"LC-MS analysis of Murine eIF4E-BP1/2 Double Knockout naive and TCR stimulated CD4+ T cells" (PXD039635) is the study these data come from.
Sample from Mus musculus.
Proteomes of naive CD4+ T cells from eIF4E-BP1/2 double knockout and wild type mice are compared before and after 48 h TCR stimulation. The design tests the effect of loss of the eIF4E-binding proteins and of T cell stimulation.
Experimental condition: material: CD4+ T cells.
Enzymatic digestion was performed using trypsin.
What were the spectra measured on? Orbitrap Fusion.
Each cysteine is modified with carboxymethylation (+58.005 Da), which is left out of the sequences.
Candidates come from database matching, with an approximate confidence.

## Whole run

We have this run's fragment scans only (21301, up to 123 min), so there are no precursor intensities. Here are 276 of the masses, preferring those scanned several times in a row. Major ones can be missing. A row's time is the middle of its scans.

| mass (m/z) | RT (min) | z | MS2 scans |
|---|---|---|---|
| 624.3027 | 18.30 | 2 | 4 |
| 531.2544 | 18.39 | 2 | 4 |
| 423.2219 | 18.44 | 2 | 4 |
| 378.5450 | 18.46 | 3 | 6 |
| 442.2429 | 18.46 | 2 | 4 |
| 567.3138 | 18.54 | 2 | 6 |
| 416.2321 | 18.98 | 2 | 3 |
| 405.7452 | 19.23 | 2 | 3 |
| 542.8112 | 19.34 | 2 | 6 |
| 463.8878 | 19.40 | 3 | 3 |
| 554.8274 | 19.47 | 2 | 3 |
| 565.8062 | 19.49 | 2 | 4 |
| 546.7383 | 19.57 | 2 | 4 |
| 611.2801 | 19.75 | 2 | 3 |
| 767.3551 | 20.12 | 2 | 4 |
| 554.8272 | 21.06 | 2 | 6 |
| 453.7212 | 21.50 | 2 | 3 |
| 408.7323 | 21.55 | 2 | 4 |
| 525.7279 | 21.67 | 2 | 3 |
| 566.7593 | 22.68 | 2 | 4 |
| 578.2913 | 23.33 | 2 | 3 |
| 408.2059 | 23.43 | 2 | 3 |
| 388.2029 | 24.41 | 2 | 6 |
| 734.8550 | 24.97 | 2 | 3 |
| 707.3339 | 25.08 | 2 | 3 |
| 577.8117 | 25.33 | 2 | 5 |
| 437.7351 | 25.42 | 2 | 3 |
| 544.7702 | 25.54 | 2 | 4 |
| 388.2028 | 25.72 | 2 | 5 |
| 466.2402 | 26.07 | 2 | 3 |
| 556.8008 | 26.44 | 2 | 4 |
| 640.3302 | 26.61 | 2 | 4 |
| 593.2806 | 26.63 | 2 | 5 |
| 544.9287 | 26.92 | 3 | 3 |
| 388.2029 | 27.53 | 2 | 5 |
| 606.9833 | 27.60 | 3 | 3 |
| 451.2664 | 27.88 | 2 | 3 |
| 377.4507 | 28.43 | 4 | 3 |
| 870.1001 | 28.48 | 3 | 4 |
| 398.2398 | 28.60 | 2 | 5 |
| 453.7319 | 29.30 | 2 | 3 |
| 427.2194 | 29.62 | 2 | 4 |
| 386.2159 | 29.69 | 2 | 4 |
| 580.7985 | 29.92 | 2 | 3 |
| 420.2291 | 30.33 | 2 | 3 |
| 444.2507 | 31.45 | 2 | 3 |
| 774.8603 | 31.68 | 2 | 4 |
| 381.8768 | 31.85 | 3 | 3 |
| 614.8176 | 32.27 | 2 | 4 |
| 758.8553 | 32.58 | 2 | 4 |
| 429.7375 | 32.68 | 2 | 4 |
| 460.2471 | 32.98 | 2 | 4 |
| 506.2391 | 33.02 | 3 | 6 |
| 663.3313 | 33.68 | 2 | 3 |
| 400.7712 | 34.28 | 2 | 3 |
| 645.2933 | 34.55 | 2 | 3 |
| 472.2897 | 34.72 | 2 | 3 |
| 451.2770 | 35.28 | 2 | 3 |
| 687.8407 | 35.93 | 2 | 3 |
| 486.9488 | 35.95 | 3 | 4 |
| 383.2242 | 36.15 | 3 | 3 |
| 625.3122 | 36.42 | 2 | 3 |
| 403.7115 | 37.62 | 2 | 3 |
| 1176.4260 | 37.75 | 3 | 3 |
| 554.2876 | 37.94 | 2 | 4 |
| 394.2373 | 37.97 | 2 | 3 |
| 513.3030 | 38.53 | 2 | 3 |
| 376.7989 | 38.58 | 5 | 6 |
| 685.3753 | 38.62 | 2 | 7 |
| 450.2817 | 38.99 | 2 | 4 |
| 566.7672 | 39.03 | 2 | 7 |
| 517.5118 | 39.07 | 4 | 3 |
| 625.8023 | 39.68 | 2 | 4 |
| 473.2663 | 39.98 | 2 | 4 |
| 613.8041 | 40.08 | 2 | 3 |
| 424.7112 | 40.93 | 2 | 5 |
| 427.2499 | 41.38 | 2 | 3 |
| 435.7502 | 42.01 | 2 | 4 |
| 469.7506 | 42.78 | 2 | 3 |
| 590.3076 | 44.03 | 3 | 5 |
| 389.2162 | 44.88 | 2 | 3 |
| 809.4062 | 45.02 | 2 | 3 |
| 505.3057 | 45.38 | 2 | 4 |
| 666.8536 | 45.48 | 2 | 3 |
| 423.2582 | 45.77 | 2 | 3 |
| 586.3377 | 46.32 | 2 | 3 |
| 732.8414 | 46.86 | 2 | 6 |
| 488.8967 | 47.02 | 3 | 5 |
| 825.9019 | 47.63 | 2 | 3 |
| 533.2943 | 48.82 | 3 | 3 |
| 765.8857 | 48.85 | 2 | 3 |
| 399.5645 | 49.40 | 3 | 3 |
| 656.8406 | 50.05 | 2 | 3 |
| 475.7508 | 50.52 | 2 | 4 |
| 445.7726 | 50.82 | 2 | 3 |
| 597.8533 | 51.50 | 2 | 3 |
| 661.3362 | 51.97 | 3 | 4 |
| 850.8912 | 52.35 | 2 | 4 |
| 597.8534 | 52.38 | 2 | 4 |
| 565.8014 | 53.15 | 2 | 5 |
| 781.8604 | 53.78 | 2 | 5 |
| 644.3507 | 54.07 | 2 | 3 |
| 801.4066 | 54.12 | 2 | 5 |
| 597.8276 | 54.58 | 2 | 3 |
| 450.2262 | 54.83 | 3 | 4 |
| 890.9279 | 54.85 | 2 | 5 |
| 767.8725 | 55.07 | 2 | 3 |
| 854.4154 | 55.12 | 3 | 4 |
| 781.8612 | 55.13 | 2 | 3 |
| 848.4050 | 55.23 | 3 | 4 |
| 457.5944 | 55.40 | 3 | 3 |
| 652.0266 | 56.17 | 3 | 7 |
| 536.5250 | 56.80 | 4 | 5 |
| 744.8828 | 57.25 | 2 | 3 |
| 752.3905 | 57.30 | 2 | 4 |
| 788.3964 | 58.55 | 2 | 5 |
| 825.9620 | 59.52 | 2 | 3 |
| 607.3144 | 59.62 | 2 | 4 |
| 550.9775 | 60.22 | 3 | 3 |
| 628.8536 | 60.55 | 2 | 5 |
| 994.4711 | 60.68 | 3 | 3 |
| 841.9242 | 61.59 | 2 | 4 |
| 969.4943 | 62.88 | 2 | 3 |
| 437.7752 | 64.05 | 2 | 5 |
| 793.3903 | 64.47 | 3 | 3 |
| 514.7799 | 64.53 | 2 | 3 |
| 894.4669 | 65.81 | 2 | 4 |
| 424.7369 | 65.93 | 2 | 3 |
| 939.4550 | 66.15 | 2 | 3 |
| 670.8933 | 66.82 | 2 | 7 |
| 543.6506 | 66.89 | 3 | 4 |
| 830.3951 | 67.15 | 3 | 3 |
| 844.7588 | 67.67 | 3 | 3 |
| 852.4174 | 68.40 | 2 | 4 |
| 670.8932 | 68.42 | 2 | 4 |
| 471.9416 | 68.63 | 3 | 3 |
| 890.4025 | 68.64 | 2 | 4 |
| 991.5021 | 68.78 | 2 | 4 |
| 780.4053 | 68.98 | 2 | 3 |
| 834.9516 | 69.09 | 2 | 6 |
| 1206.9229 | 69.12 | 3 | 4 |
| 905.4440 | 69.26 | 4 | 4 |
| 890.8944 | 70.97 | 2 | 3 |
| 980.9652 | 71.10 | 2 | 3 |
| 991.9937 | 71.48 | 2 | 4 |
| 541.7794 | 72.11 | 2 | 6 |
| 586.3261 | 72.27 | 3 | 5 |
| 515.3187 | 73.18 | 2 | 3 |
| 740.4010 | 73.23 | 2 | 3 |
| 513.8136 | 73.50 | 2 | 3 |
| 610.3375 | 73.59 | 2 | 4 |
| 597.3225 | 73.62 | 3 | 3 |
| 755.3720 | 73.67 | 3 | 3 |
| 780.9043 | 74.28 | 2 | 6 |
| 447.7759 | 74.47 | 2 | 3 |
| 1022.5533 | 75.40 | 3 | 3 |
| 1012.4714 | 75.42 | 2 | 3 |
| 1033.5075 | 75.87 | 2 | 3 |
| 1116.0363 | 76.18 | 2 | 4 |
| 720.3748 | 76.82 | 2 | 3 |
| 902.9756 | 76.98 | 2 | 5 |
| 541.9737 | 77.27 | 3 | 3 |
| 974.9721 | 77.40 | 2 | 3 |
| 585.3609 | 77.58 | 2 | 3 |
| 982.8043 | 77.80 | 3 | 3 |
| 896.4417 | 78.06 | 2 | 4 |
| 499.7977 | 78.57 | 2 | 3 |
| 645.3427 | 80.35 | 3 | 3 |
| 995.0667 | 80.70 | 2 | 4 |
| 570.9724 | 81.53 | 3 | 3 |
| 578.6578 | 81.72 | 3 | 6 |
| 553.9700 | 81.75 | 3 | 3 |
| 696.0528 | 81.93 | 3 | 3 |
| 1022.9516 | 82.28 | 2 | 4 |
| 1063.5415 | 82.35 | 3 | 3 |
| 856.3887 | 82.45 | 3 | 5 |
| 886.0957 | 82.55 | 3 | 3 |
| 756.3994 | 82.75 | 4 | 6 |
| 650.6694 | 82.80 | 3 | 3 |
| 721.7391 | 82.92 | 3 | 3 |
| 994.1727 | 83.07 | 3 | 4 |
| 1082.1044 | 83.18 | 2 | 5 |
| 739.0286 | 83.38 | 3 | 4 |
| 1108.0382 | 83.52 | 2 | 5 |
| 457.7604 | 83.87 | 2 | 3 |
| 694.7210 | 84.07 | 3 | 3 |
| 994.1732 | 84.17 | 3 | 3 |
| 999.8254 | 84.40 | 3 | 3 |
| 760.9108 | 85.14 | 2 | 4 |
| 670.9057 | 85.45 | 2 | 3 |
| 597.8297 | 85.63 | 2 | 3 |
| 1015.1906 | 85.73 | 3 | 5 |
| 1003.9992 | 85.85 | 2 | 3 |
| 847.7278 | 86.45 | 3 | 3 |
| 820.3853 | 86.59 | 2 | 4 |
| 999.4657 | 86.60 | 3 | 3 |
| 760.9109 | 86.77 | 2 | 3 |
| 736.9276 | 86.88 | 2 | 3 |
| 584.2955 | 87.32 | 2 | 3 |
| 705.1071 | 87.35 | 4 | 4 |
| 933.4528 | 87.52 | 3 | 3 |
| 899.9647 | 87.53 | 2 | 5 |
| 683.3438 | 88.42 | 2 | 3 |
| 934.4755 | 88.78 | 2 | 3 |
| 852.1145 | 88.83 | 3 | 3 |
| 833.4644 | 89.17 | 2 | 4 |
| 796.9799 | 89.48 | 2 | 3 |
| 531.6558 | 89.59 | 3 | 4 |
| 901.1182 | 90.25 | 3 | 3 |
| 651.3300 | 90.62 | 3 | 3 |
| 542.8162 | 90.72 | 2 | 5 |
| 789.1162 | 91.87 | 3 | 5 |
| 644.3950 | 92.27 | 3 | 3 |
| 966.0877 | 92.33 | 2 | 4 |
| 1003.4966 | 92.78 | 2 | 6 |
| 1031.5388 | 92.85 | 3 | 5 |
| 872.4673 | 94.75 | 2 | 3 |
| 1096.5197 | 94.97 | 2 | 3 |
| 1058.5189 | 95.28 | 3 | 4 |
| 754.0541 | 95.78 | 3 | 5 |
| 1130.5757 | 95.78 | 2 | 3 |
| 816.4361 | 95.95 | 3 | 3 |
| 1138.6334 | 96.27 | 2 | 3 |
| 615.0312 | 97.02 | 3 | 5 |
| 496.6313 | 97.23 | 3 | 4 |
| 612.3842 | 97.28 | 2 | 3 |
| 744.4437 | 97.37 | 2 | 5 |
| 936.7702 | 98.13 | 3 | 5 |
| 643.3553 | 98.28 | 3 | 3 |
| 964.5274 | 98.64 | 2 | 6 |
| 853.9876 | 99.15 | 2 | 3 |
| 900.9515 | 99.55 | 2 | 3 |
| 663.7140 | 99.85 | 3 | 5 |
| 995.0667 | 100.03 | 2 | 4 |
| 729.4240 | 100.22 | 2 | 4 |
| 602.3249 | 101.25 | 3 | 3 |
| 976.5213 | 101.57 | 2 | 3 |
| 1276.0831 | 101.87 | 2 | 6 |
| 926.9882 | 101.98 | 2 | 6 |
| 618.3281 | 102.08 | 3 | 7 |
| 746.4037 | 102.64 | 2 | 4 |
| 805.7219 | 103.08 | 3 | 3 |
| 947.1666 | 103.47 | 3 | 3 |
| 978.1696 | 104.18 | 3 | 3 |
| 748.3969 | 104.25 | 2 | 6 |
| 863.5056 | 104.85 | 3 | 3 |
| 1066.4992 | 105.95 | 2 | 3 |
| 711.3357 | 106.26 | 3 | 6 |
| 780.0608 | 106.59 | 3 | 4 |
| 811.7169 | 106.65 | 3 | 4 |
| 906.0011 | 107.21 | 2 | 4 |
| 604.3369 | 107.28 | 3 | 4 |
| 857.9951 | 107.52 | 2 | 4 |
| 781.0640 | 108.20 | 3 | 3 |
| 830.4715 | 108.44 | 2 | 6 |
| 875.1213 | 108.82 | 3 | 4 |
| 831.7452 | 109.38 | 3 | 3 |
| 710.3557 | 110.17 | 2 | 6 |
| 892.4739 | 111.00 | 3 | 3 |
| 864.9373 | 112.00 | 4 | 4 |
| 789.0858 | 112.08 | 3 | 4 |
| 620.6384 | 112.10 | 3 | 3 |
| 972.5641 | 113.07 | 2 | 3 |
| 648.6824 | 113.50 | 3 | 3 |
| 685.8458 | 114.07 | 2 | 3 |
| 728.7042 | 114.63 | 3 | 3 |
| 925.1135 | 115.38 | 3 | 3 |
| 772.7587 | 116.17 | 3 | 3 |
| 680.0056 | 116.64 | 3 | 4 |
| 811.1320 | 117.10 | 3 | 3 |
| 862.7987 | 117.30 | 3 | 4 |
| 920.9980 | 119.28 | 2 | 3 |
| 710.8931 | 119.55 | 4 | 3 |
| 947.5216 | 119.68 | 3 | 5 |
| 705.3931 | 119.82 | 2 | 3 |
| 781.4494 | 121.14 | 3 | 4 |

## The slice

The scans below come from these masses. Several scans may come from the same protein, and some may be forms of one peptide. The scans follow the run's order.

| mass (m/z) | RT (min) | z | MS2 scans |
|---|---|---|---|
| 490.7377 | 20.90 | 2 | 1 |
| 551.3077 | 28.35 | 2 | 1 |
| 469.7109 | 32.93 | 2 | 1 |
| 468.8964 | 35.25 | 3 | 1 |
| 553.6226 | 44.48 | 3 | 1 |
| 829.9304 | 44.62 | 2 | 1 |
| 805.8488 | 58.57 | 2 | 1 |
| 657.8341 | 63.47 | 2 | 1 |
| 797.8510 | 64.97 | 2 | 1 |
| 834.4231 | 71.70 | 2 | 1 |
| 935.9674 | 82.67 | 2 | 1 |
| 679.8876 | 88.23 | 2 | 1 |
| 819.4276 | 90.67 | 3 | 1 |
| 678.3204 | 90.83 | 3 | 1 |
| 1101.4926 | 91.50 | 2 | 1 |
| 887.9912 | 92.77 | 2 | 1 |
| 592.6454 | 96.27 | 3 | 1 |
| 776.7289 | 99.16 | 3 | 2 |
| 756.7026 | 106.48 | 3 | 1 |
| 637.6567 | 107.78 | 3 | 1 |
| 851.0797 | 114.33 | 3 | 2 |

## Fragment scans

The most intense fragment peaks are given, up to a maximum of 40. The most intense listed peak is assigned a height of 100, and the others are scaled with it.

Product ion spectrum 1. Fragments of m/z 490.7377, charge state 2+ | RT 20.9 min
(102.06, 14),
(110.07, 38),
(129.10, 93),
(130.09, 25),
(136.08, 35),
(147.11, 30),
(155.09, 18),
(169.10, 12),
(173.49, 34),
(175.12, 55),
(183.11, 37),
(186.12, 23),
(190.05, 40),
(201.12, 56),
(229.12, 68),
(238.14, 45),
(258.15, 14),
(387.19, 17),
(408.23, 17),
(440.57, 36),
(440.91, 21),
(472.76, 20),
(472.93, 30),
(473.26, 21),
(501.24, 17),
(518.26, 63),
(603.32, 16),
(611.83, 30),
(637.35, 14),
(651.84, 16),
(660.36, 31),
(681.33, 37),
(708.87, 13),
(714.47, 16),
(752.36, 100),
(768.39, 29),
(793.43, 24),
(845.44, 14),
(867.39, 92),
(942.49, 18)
First choice: LDAYNQEK, very strong
From: Farnesyl pyrophosphate synthase (Fdps, Q920E5)
Identified fragments:
y6+: 752.36
y1-H2O+: 129.10
y7+: 867.39
b2+: 229.12
y4+: 518.26
a2+: 201.12
y5+: 681.33
Y immonium: 136.08
y1+: 147.11
y1-NH3+: 130.09
y4-NH3+: 501.24
y3-NH3+: 387.19
E immonium: 102.06
y2-H2O+: 258.15

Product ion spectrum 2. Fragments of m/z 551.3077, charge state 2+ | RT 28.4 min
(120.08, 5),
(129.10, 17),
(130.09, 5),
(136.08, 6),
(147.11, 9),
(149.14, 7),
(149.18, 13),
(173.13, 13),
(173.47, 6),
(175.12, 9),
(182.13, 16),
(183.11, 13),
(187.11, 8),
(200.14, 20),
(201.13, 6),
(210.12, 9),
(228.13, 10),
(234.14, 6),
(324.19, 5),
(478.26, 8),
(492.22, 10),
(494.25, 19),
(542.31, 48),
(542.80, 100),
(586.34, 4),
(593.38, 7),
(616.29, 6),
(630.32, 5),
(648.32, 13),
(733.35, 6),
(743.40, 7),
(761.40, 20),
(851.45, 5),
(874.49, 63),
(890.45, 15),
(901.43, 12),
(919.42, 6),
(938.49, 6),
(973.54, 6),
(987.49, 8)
First choice: QVLIRPCSK, very strong
From: Small ribosomal subunit protein uS8 (Rps15a, P62245)
Identified fragments:
p-NH3++: 542.80
y7+: 874.49
p-H2O++: 542.31
y6+: 761.40
a2+: 200.14
y1-H2O+: 129.10
y5+: 648.32
b2+: 228.13
y4+: 492.22
y1+: 147.11
b2-H2O+: 210.12
b8++: 478.26
b5-NH3+: 593.38
y6-H2O+: 743.40
y8+: 973.54
y2+: 234.14
b8-NH3+: 938.49
y1-NH3+: 130.09
b3-NH3+: 324.19
b7-NH3+: 851.45

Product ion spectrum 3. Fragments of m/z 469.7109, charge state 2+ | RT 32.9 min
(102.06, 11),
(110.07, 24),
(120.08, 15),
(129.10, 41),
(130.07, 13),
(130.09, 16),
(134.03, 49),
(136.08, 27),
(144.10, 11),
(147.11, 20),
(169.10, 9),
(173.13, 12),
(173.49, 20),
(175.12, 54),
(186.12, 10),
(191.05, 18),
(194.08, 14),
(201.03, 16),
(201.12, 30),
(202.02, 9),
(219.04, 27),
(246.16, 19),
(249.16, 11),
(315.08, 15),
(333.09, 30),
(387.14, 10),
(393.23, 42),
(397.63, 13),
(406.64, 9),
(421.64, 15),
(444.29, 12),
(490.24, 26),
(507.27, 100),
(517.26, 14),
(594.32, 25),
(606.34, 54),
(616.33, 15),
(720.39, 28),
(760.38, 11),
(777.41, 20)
First choice: CGNVNFAR, very strong
From: Zinc finger Ran-binding domain-containing protein 2 (Zranb2, Q9R020)
Identified fragments:
y4+: 507.27
y1+: 175.12
y5+: 606.34
a1+: 134.03
y3+: 393.23
b3+: 333.09
y6+: 720.39
b2+: 219.04
y4-NH3+: 490.24
y7+: 777.41
y2+: 246.16
a2+: 191.05
b2-H2O+: 201.03
F immonium: 120.08
b3-H2O+: 315.08
y7-NH3+: 760.38

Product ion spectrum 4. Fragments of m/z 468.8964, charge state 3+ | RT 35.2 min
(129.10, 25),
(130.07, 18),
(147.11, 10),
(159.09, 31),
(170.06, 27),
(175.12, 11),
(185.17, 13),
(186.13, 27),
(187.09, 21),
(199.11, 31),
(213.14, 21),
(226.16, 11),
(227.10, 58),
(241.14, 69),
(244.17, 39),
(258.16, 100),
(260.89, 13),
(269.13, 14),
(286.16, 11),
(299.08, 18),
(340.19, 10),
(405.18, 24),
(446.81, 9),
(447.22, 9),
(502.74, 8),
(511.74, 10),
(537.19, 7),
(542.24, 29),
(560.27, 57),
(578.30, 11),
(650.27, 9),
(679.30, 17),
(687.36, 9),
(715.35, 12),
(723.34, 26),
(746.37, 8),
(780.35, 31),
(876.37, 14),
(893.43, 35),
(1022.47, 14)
First choice: WVPEITHHCPK, very strong
From: Cell division control protein 42 homolog (Cdc42, P60766)
Identified fragments:
a2+: 258.16
int(PE): 227.10
y9++: 560.27
y2+: 244.17
y7+: 893.43
y6+: 780.35
int(PE-CO): 199.11
W immonium: 159.09
y4+: 542.24
y1-H2O+: 129.10
y3+: 405.18
int(HC): 299.08
y5+: 679.30
y8+: 1022.47
int(PEITHH): 715.35
int(PEITH): 578.30
y2-H2O+: 226.16
b2+: 286.16
y8++: 511.74
int(PEI): 340.19
y1+: 147.11
y7++: 447.22
y8-H2O++: 502.74
int(THHC): 537.19

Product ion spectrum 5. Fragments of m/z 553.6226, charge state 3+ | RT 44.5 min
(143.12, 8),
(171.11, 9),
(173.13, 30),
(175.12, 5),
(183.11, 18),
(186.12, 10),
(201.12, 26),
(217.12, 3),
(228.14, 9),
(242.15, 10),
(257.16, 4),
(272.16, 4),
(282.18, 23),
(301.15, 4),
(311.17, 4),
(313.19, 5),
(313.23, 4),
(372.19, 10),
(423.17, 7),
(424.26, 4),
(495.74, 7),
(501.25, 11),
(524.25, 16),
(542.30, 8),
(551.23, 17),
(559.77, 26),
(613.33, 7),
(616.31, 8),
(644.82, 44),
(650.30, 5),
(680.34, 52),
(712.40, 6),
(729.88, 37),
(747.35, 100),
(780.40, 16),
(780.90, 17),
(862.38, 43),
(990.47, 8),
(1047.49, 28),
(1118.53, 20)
First choice: VTVAGLAGKDPVQCSR, very strong
From: Parkinson disease protein 7 homolog (Park7, Q99LX0)
Identified fragments:
y6+: 747.35
y13++: 680.34
y12++: 644.82
y7+: 862.38
y14++: 729.88
a2+: 173.13
y9+: 1047.49
b2+: 201.12
y10++: 559.77
b3-H2O+: 282.18
y10+: 1118.53
b2-H2O+: 183.11
y4+: 551.23
y15++ isotope: 780.90
y15++: 780.40
y9++: 524.25
int(AGL): 242.15
int(AGKD): 372.19
int(GK): 186.12
int(VQ): 228.14
int(VA): 171.11
y11++: 616.31
y8+: 990.47
int(VA-CO): 143.12
y3+: 423.17
y8++: 495.74
int(AGLA): 313.19
y1+: 175.12
y5+: 650.30
int(GKD): 301.15
int(AGK): 257.16
int(TVA): 272.16

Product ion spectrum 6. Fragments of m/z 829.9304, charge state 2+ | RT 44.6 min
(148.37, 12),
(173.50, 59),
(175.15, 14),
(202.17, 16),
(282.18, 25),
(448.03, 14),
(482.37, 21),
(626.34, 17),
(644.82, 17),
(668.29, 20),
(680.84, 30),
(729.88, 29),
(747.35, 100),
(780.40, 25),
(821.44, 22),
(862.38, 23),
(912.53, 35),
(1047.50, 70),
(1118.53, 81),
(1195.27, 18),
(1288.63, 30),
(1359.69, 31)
The same neutral mass as scan 5, at another charge and at about the same time. The peaks in common include scan 5's y6+, y7+, y9+, y10+, y12++, y14++ and y15++.
First choice: VTVAGLAGKDPVQCSR, very strong
From: Parkinson disease protein 7 homolog (Park7, Q99LX0)
Identified fragments:
y6+: 747.35
y10+: 1118.53
y9+: 1047.50
b10+: 912.53
y13+: 1359.69
y12+: 1288.63
y14++: 729.88
b3-H2O+: 282.18
y15++: 780.40
y7+: 862.38
y12++: 644.82

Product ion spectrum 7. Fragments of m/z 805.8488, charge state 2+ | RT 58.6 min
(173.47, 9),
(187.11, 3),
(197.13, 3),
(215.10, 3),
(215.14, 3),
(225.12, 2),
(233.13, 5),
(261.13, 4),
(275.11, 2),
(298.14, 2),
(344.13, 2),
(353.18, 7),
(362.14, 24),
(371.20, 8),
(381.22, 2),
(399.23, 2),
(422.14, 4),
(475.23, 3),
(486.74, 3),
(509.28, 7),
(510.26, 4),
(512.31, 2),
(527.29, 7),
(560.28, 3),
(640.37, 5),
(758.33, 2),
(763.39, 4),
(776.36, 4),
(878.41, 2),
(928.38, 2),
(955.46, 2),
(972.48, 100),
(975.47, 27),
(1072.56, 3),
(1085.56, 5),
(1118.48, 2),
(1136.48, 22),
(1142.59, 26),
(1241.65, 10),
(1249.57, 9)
First choice: DVM(ox)ICPDTSLEDAK, strong
From: Parkinson disease protein 7 homolog (Park7, Q99LX0)
Identified fragments:
y9+: 975.47
b3+: 362.14
y10+: 1136.48
y11+: 1249.57
y7+: 763.39
int(M(ox)IC): 422.14
a2+: 187.11
b4+: 475.23
b2+: 215.10
b3-H2O+: 344.13
y8+: 878.41
y10-H2O+: 1118.48
b3-CH4SO+: 298.14
Probably mixed in: ELQVGIPVTDEAGQR (2+), giving b3+ 371.20, b5+ 527.29, y5+ 560.28, b6+ 640.37, y7+ 776.36, y9+ 972.48, y10+ 1085.56, y11+ 1142.59, y12+ 1241.65

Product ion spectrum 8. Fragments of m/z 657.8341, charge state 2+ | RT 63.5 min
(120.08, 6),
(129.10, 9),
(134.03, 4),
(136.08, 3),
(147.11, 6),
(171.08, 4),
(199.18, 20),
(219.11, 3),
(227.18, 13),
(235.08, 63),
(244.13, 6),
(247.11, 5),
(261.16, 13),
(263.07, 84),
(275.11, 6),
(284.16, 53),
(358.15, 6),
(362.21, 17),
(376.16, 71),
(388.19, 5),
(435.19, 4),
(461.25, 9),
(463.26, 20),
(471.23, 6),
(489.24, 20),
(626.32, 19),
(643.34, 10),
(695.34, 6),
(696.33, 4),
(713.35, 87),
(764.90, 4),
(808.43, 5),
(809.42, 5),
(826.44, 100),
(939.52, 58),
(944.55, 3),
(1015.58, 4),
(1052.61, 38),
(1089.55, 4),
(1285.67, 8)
First choice: TCLLISYTTNK, very strong
From: Cell division control protein 42 homolog (Cdc42, P60766)
Identified fragments:
y7+: 826.44
y6+: 713.35
b2+: 263.07
b3+: 376.16
a2+: 235.08
y8+: 939.52
y9+: 1052.61
int(LL-CO): 199.18
b4+: 489.24
y4+: 463.26
y5+: 626.32
y3+: 362.21
int(LL): 227.18
y2+: 261.16
a4+: 461.25
y1-H2O+: 129.10
int(CL): 275.11
y6-H2O+: 695.34
b3-H2O+: 358.15
y2-NH3+: 244.13
b4-H2O+: 471.23
y1+: 147.11
int(CL-CO): 247.11
int(CLL): 388.19
y7-NH3+: 809.42
y7-H2O+: 808.43
Y immonium: 136.08

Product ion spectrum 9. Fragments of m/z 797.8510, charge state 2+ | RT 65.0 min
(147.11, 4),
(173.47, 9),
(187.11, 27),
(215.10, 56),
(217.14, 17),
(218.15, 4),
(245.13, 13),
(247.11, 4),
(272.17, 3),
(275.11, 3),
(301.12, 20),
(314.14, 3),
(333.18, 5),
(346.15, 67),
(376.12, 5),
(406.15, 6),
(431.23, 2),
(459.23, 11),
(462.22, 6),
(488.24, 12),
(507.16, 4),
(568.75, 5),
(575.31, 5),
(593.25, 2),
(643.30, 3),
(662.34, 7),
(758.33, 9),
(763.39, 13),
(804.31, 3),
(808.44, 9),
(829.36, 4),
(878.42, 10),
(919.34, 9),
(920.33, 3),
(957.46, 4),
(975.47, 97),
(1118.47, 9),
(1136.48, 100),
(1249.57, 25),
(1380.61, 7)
Against scan 7, the neutral mass is about 16.00 Da lighter. Shared peaks include scan 7's b2+, y7+, y8+, y9+, y10+ and y11+. Shifted by that mass: that scan's b3+ to 346.15, b4+ to 459.23.
First choice: DVMICPDTSLEDAK, very strong
From: Parkinson disease protein 7 homolog (Park7, Q99LX0)
Identified fragments:
y10+: 1136.48
y9+: 975.47
b3+: 346.15
b2+: 215.10
a2+: 187.11
y11+: 1249.57
int(MI-CO): 217.14
y7+: 763.39
int(MI): 245.13
y9++: 488.24
b4+: 459.23
y8+: 878.42
y10-H2O+: 1118.47
y6+: 662.34
y12+: 1380.61
y4+: 462.22
int(MIC): 406.15
y10++: 568.75
y5+: 575.31
y3+: 333.18
y2+: 218.15
int(IC-CO): 247.11
y9-H2O+: 957.46
y1+: 147.11
int(PDTSLE): 643.30
int(IC): 275.11
int(PDT): 314.14
a4+: 431.23

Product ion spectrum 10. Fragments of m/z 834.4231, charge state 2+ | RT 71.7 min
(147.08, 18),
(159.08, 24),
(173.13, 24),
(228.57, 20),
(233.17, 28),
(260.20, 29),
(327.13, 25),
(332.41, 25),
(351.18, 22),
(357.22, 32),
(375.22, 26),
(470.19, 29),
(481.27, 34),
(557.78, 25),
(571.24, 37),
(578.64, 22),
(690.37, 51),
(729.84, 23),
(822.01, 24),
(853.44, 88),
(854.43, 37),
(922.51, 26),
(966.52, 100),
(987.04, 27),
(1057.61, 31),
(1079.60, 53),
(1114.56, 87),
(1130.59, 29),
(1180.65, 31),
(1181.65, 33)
First choice: AGTEETILYSDIDLK, very strong
From: Omega-amidase NIT2 (Nit2, Q9JHW2)
Identified fragments:
y8+: 966.52
y7+: 853.44
y9+: 1079.60
y6+: 690.37
b6-H2O+: 571.24
y10+ isotope: 1181.65
y3-H2O+: 357.22
y10+: 1180.65
y2+: 260.20
b5-H2O+: 470.19
y3+: 375.22
int(GT): 159.08

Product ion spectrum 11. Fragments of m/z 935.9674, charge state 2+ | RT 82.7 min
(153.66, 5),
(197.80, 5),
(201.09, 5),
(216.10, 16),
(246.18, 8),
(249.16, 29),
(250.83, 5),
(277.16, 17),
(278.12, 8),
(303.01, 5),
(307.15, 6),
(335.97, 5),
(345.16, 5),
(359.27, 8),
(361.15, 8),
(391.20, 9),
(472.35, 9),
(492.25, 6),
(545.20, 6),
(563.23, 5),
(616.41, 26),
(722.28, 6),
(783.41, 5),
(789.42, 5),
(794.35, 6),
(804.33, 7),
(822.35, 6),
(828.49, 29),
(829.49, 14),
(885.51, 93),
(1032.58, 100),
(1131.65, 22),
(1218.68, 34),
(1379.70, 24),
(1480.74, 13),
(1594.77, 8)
First choice: LYNTCSVFGPDGSLLVK, very strong
From: Omega-amidase NIT2 (Nit2, Q9JHW2)
Identified fragments:
y10+: 1032.58
y9+: 885.51
y12+: 1218.68
a2+: 249.16
y8+: 828.49
y6+: 616.41
y13+: 1379.70
y11+: 1131.65
b2+: 277.16
int(NT): 216.10
y14+: 1480.74
y4+: 472.35
b3+: 391.20
y15+: 1594.77
int(YN): 278.12
y2+: 246.18
y3+: 359.27
b4+: 492.25
b7-NH3+: 822.35
b6-H2O+: 722.28

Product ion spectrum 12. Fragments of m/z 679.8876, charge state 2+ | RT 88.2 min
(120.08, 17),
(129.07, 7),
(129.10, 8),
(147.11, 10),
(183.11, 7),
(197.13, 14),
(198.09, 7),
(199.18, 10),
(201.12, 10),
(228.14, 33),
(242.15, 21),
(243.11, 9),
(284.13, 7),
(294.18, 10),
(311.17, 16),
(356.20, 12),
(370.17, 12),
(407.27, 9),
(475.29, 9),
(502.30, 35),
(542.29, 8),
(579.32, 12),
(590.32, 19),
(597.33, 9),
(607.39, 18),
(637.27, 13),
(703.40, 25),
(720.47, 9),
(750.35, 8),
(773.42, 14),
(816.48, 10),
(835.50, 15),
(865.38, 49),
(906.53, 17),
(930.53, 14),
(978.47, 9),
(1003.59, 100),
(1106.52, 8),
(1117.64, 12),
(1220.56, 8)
First choice: GALNPADITVLFK, very strong
From: Negative elongation factor D (Nelfcd, Q922L6)
Identified fragments:
y9+: 1003.59
y9++: 502.30
int(LN): 228.14
b3+: 242.15
y5+: 607.39
y8+: 906.53
F immonium: 120.08
y7+: 835.50
b4+: 356.20
y10+: 1117.64
y1+: 147.11
int(TV): 201.12
y2+: 294.18
y6+: 720.47
y3+: 407.27
int(PADITV): 597.33
y1-H2O+: 129.10
int(PAD): 284.13
b2+: 129.07
int(TV-H2O): 183.11

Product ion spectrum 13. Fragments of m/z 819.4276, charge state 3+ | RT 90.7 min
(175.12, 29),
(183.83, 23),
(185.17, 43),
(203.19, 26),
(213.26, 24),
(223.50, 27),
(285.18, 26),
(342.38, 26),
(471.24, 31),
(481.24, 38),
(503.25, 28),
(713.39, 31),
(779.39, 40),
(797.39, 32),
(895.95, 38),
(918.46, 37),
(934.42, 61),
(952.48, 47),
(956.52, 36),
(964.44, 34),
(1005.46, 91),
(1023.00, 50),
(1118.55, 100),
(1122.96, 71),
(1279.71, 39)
First choice: KGLIAAICAGPTALLAHEVGFGCK, strong
From: Parkinson disease protein 7 homolog (Park7, Q99LX0)
Identified fragments:
y10+: 1118.55
y9+: 1005.46
y8+: 934.42
y20++: 1023.00
y15++: 779.39
b10+: 956.52

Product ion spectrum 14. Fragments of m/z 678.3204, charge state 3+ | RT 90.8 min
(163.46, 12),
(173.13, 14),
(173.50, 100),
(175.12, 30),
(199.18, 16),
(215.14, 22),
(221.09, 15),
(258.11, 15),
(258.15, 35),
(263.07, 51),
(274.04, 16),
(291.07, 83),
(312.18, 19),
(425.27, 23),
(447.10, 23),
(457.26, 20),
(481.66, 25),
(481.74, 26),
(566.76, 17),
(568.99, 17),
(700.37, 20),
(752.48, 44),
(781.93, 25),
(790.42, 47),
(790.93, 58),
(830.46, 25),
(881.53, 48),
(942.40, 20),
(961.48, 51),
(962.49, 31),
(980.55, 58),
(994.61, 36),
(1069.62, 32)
First choice: CEYPAACNALETLLIHR, very strong
From: Delta-1-pyrroline-5-carboxylate synthase (Aldh18a1, Q9Z110)
Identified fragments:
b2+: 291.07
y14++ isotope: 790.93
a2+: 263.07
y7+: 881.53
y14++: 790.42
y6+: 752.48
y8+: 994.61
y1+: 175.12
y3+: 425.27
y2+: 312.18

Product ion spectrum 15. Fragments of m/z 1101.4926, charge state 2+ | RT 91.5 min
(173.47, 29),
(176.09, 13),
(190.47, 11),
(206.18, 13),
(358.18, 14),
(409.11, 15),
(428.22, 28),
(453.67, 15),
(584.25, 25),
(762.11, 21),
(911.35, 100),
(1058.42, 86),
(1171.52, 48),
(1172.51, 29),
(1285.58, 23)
First choice: TSGTVEDDLIIFPDDCEFK, weak
From: Proteasomal ubiquitin receptor ADRM1 (Adrm1, Q9JKV1), if the peptide is right
Identified fragments:
y7+: 911.35
y8+: 1058.42
y9+: 1171.52
b5-H2O+: 428.22
y4+: 584.25

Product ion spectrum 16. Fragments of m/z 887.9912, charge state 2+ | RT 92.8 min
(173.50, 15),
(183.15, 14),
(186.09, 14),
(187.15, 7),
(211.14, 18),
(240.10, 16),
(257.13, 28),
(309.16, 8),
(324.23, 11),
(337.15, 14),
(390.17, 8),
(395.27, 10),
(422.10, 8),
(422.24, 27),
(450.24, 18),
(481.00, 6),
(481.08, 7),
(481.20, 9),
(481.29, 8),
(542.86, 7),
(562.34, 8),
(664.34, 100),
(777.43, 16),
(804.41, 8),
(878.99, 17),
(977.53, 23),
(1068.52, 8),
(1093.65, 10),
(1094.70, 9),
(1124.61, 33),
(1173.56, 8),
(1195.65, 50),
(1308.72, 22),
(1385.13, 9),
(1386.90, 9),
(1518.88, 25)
First choice: QGAPLIAFSLLPYEQK, very strong
From: Pre-rRNA-processing protein TSR1 homolog (Tsr1, Q5SWD9)
Identified fragments:
y5+: 664.34
y10+: 1195.65
y9+: 1124.61
b3+: 257.13
y13+: 1518.88
y8+: 977.53
y11+: 1308.72
int(PL): 211.14
b5-NH3+: 450.24
p-H2O++: 878.99
b3-NH3+: 240.10
y6+: 777.43
int(PL-CO): 183.15
b2+: 186.09
b4-NH3+: 337.15
int(PLI): 324.23
int(APLI): 395.27
b11-H2O+: 1093.65
b6-H2O+: 562.34

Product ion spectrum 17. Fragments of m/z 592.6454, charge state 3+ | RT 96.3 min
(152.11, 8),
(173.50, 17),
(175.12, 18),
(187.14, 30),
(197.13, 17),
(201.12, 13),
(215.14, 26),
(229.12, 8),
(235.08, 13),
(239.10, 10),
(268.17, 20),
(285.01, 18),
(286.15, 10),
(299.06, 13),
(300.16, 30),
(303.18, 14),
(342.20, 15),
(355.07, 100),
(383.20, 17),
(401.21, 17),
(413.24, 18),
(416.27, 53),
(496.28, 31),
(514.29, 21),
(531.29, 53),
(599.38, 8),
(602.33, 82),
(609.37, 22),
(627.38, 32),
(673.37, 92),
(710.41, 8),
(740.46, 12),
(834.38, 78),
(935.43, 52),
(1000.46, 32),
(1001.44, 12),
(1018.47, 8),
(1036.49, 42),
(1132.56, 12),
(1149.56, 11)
First choice: LTAIDILTTCAADIQR, very strong
From: U5 small nuclear ribonucleoprotein 200 kDa helicase (Snrnp200, Q6P4T2)
Identified fragments:
y6+: 673.37
y5+: 602.33
y7+: 834.38
y3+: 416.27
y4+: 531.29
y8+: 935.43
y9+: 1036.49
b6+: 627.38
b5-H2O+: 496.28
a2+: 187.14
int(AID): 300.16
b2+: 215.14
b6-H2O+: 609.37
b5+: 514.29
b3-H2O+: 268.17
int(AIDI): 413.24
y1+: 175.12
int(TAID): 401.21
b2-H2O+: 197.13
int(IDI): 342.20
y2+: 303.18
int(ID-CO): 201.12
b7+: 740.46
y10+: 1149.56
y2-NH3+: 286.15
int(ID): 229.12
a6+: 599.38
y9-H2O+: 1018.47

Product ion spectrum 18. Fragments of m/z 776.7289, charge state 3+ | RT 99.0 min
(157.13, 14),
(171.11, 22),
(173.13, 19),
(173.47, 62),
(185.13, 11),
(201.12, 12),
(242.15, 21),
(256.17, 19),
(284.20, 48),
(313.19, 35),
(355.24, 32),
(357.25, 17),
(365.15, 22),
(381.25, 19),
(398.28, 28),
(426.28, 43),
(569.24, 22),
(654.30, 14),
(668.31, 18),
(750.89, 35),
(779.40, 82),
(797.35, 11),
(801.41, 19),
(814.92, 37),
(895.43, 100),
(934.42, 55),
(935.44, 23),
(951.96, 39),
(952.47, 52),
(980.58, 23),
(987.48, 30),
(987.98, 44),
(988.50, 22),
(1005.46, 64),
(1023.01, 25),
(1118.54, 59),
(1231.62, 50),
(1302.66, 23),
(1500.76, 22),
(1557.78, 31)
Relative to scan 13, the neutral mass is about 128.10 Da lighter. The peaks in common include scan 13's y8+, y9+, y10+, y15++ and y20++.
First choice: GLIAAICAGPTALLAHEVGFGCK, very strong
From: Parkinson disease protein 7 homolog (Park7, Q99LX0)
Identified fragments:
y17++: 895.43
y15++: 779.40
y9+: 1005.46
y10+: 1118.54
y8+: 934.42
y18++ isotope: 952.47
y11+: 1231.62
b3+: 284.20
y19++ isotope: 987.98
b5+: 426.28
y18++: 951.96
y16++: 814.92
y14++: 750.89
b4+: 355.24
y15+: 1557.78
y19++: 987.48
a5+: 398.28
y20++: 1023.01
y12+: 1302.66
y3+: 365.15
y5+: 569.24
y14+: 1500.76
b2+: 171.11
int(IAA): 256.17
y6+: 668.31
int(IA-CO): 157.13
int(IA): 185.13
y7+: 797.35

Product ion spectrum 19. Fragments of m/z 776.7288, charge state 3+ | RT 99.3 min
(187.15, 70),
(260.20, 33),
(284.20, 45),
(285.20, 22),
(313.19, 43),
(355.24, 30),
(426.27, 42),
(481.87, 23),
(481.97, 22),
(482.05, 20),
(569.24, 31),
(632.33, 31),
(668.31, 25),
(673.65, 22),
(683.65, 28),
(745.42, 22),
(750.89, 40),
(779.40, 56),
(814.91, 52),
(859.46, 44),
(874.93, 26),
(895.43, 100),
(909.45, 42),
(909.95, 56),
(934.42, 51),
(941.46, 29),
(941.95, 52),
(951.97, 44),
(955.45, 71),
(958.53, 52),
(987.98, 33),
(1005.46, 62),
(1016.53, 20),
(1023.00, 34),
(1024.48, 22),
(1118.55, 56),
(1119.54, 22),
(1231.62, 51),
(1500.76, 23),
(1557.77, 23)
The same precursor as scan 18 and at about the same time. The peaks in common include scan 18's y14+, y14++, y15+, y15++, y16++, y17++, y18++ and y20++.
First choice: GLIAAICAGPTALLAHEVGFGCK, very strong
From: Parkinson disease protein 7 homolog (Park7, Q99LX0)
Identified fragments:
y17++: 895.43
y9+: 1005.46
y15++: 779.40
y10+: 1118.55
y16++: 814.91
y8+: 934.42
y11+: 1231.62
b3+: 284.20
y18++: 951.97
b5+: 426.27
y14++: 750.89
y20++: 1023.00
y5+: 569.24
b4+: 355.24
y6+: 668.31
y14+: 1500.76
y15+: 1557.77

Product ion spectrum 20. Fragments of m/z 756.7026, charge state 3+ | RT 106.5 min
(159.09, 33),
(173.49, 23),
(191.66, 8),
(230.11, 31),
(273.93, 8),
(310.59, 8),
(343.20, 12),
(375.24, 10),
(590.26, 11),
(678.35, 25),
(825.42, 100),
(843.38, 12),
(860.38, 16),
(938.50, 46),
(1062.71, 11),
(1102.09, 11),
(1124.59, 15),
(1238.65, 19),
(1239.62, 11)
First choice: TQIVDCAAVANWIFSSELSR, strong
From: Nuclear cap-binding protein subunit 1 (Ncbp1, Q3UYV9)
Identified fragments:
y7+: 825.42
y8+: 938.50
W immonium: 159.09
b2+: 230.11
y6+: 678.35
y10+: 1238.65
b8+: 860.38
y9+: 1124.59
b3+: 343.20
y3+: 375.24

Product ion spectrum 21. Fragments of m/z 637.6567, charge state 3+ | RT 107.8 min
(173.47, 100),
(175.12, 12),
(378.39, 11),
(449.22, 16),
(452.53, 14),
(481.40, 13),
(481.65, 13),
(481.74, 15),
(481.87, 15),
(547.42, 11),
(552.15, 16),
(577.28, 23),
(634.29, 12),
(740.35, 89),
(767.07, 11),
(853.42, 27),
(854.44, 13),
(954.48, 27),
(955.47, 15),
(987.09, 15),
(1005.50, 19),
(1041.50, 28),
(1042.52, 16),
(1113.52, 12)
First choice: GASELVAELSTLYQCIR, strong
From: Negative elongation factor D (Nelfcd, Q922L6)
Identified fragments:
y5+: 740.35
y8+: 1041.50
y7+: 954.48
y6+: 853.42
y4+: 577.28
y3+: 449.22
y1+: 175.12

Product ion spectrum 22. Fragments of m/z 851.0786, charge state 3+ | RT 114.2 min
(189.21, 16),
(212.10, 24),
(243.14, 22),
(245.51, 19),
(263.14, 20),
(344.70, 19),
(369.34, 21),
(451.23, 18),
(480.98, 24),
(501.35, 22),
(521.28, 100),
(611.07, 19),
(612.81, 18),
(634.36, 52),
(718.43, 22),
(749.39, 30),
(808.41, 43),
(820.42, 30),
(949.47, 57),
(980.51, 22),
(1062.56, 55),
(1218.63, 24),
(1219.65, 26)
First choice: SACSLESNLEGLAGVLEADLPNYK, strong
From: Nuclear cap-binding protein subunit 1 (Ncbp1, Q3UYV9)
Identified fragments:
y4+: 521.28
y8+: 949.47
y9+: 1062.56
y5+: 634.36
y6+: 749.39
y7+: 820.42
int(PN): 212.10
int(LE): 243.14

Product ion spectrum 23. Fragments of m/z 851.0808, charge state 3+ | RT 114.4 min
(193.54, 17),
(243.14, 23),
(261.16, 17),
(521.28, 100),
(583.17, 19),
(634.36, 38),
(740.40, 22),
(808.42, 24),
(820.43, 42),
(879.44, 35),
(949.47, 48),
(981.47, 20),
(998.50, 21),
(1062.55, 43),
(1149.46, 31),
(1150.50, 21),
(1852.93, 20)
Same precursor as scan 22 and at about the same time. Recurring here: that scan's y4+, y5+, y7+, y8+ and y9+.
First choice: SACSLESNLEGLAGVLEADLPNYK, strong
From: Nuclear cap-binding protein subunit 1 (Ncbp1, Q3UYV9)
Identified fragments:
y4+: 521.28
y8+: 949.47
y9+: 1062.55
y7+: 820.43
y5+: 634.36
b11+: 1149.46
int(LE): 243.14

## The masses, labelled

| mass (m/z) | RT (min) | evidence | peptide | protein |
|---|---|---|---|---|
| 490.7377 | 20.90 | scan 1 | LDAYNQEK | Fdps |
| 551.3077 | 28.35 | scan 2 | QVLIRPCSK | Rps15a |
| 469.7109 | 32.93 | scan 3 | CGNVNFAR | Zranb2 |
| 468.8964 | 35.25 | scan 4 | WVPEITHHCPK | Cdc42 |
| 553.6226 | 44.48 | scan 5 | VTVAGLAGKDPVQCSR | Park7 |
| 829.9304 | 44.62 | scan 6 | VTVAGLAGKDPVQCSR | Park7 |
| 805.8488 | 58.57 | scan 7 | DVM(ox)ICPDTSLEDAK | Park7 |
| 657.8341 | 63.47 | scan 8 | TCLLISYTTNK | Cdc42 |
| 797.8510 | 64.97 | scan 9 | DVMICPDTSLEDAK | Park7 |
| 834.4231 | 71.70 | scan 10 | AGTEETILYSDIDLK | Nit2 |
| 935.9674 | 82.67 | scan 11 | LYNTCSVFGPDGSLLVK | Nit2 |
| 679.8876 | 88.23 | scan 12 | GALNPADITVLFK | Nelfcd |
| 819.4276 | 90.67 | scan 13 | KGLIAAICAGPTALLAHEVGFGCK | Park7 |
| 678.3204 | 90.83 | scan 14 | CEYPAACNALETLLIHR | Aldh18a1 |
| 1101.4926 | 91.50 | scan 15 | TSGTVEDDLIIFPDDCEFK (uncertain) | Adrm1, if the peptide is right |
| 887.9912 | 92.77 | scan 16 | QGAPLIAFSLLPYEQK | Tsr1 |
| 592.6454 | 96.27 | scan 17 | LTAIDILTTCAADIQR | Snrnp200 |
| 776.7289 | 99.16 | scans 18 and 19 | GLIAAICAGPTALLAHEVGFGCK | Park7 |
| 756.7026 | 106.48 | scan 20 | TQIVDCAAVANWIFSSELSR | Ncbp1 |
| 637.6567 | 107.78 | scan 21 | GASELVAELSTLYQCIR | Nelfcd |
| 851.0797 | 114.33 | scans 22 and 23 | SACSLESNLEGLAGVLEADLPNYK | Ncbp1 |

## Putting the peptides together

- Scans 4 and 8: 2 peptides of Cell division control protein 42 homolog (Cdc42, P60766). These scans cover residues 17-27 and 97-107 of its 191 residues.
- Scans 5, 6, 7, 9, 13, 18 and 19: 4 peptides of Parkinson disease protein 7 homolog (Park7, Q99LX0). These scans cover residues 33-62 and 99-122 of its 189 residues.
- Scans 10 and 11: 2 peptides of Omega-amidase NIT2 (Nit2, Q9JHW2). These scans cover residues 93-109 and 235-249 of its 276 residues.
- Scans 12 and 21: 2 peptides of Negative elongation factor D (Nelfcd, Q922L6). These scans cover residues 304-316 and 404-420 of its 591 residues.
- Scans 20, 22 and 23: 2 peptides of Nuclear cap-binding protein subunit 1 (Ncbp1, Q3UYV9). These scans cover residues 42-65 and 611-630 of its 790 residues.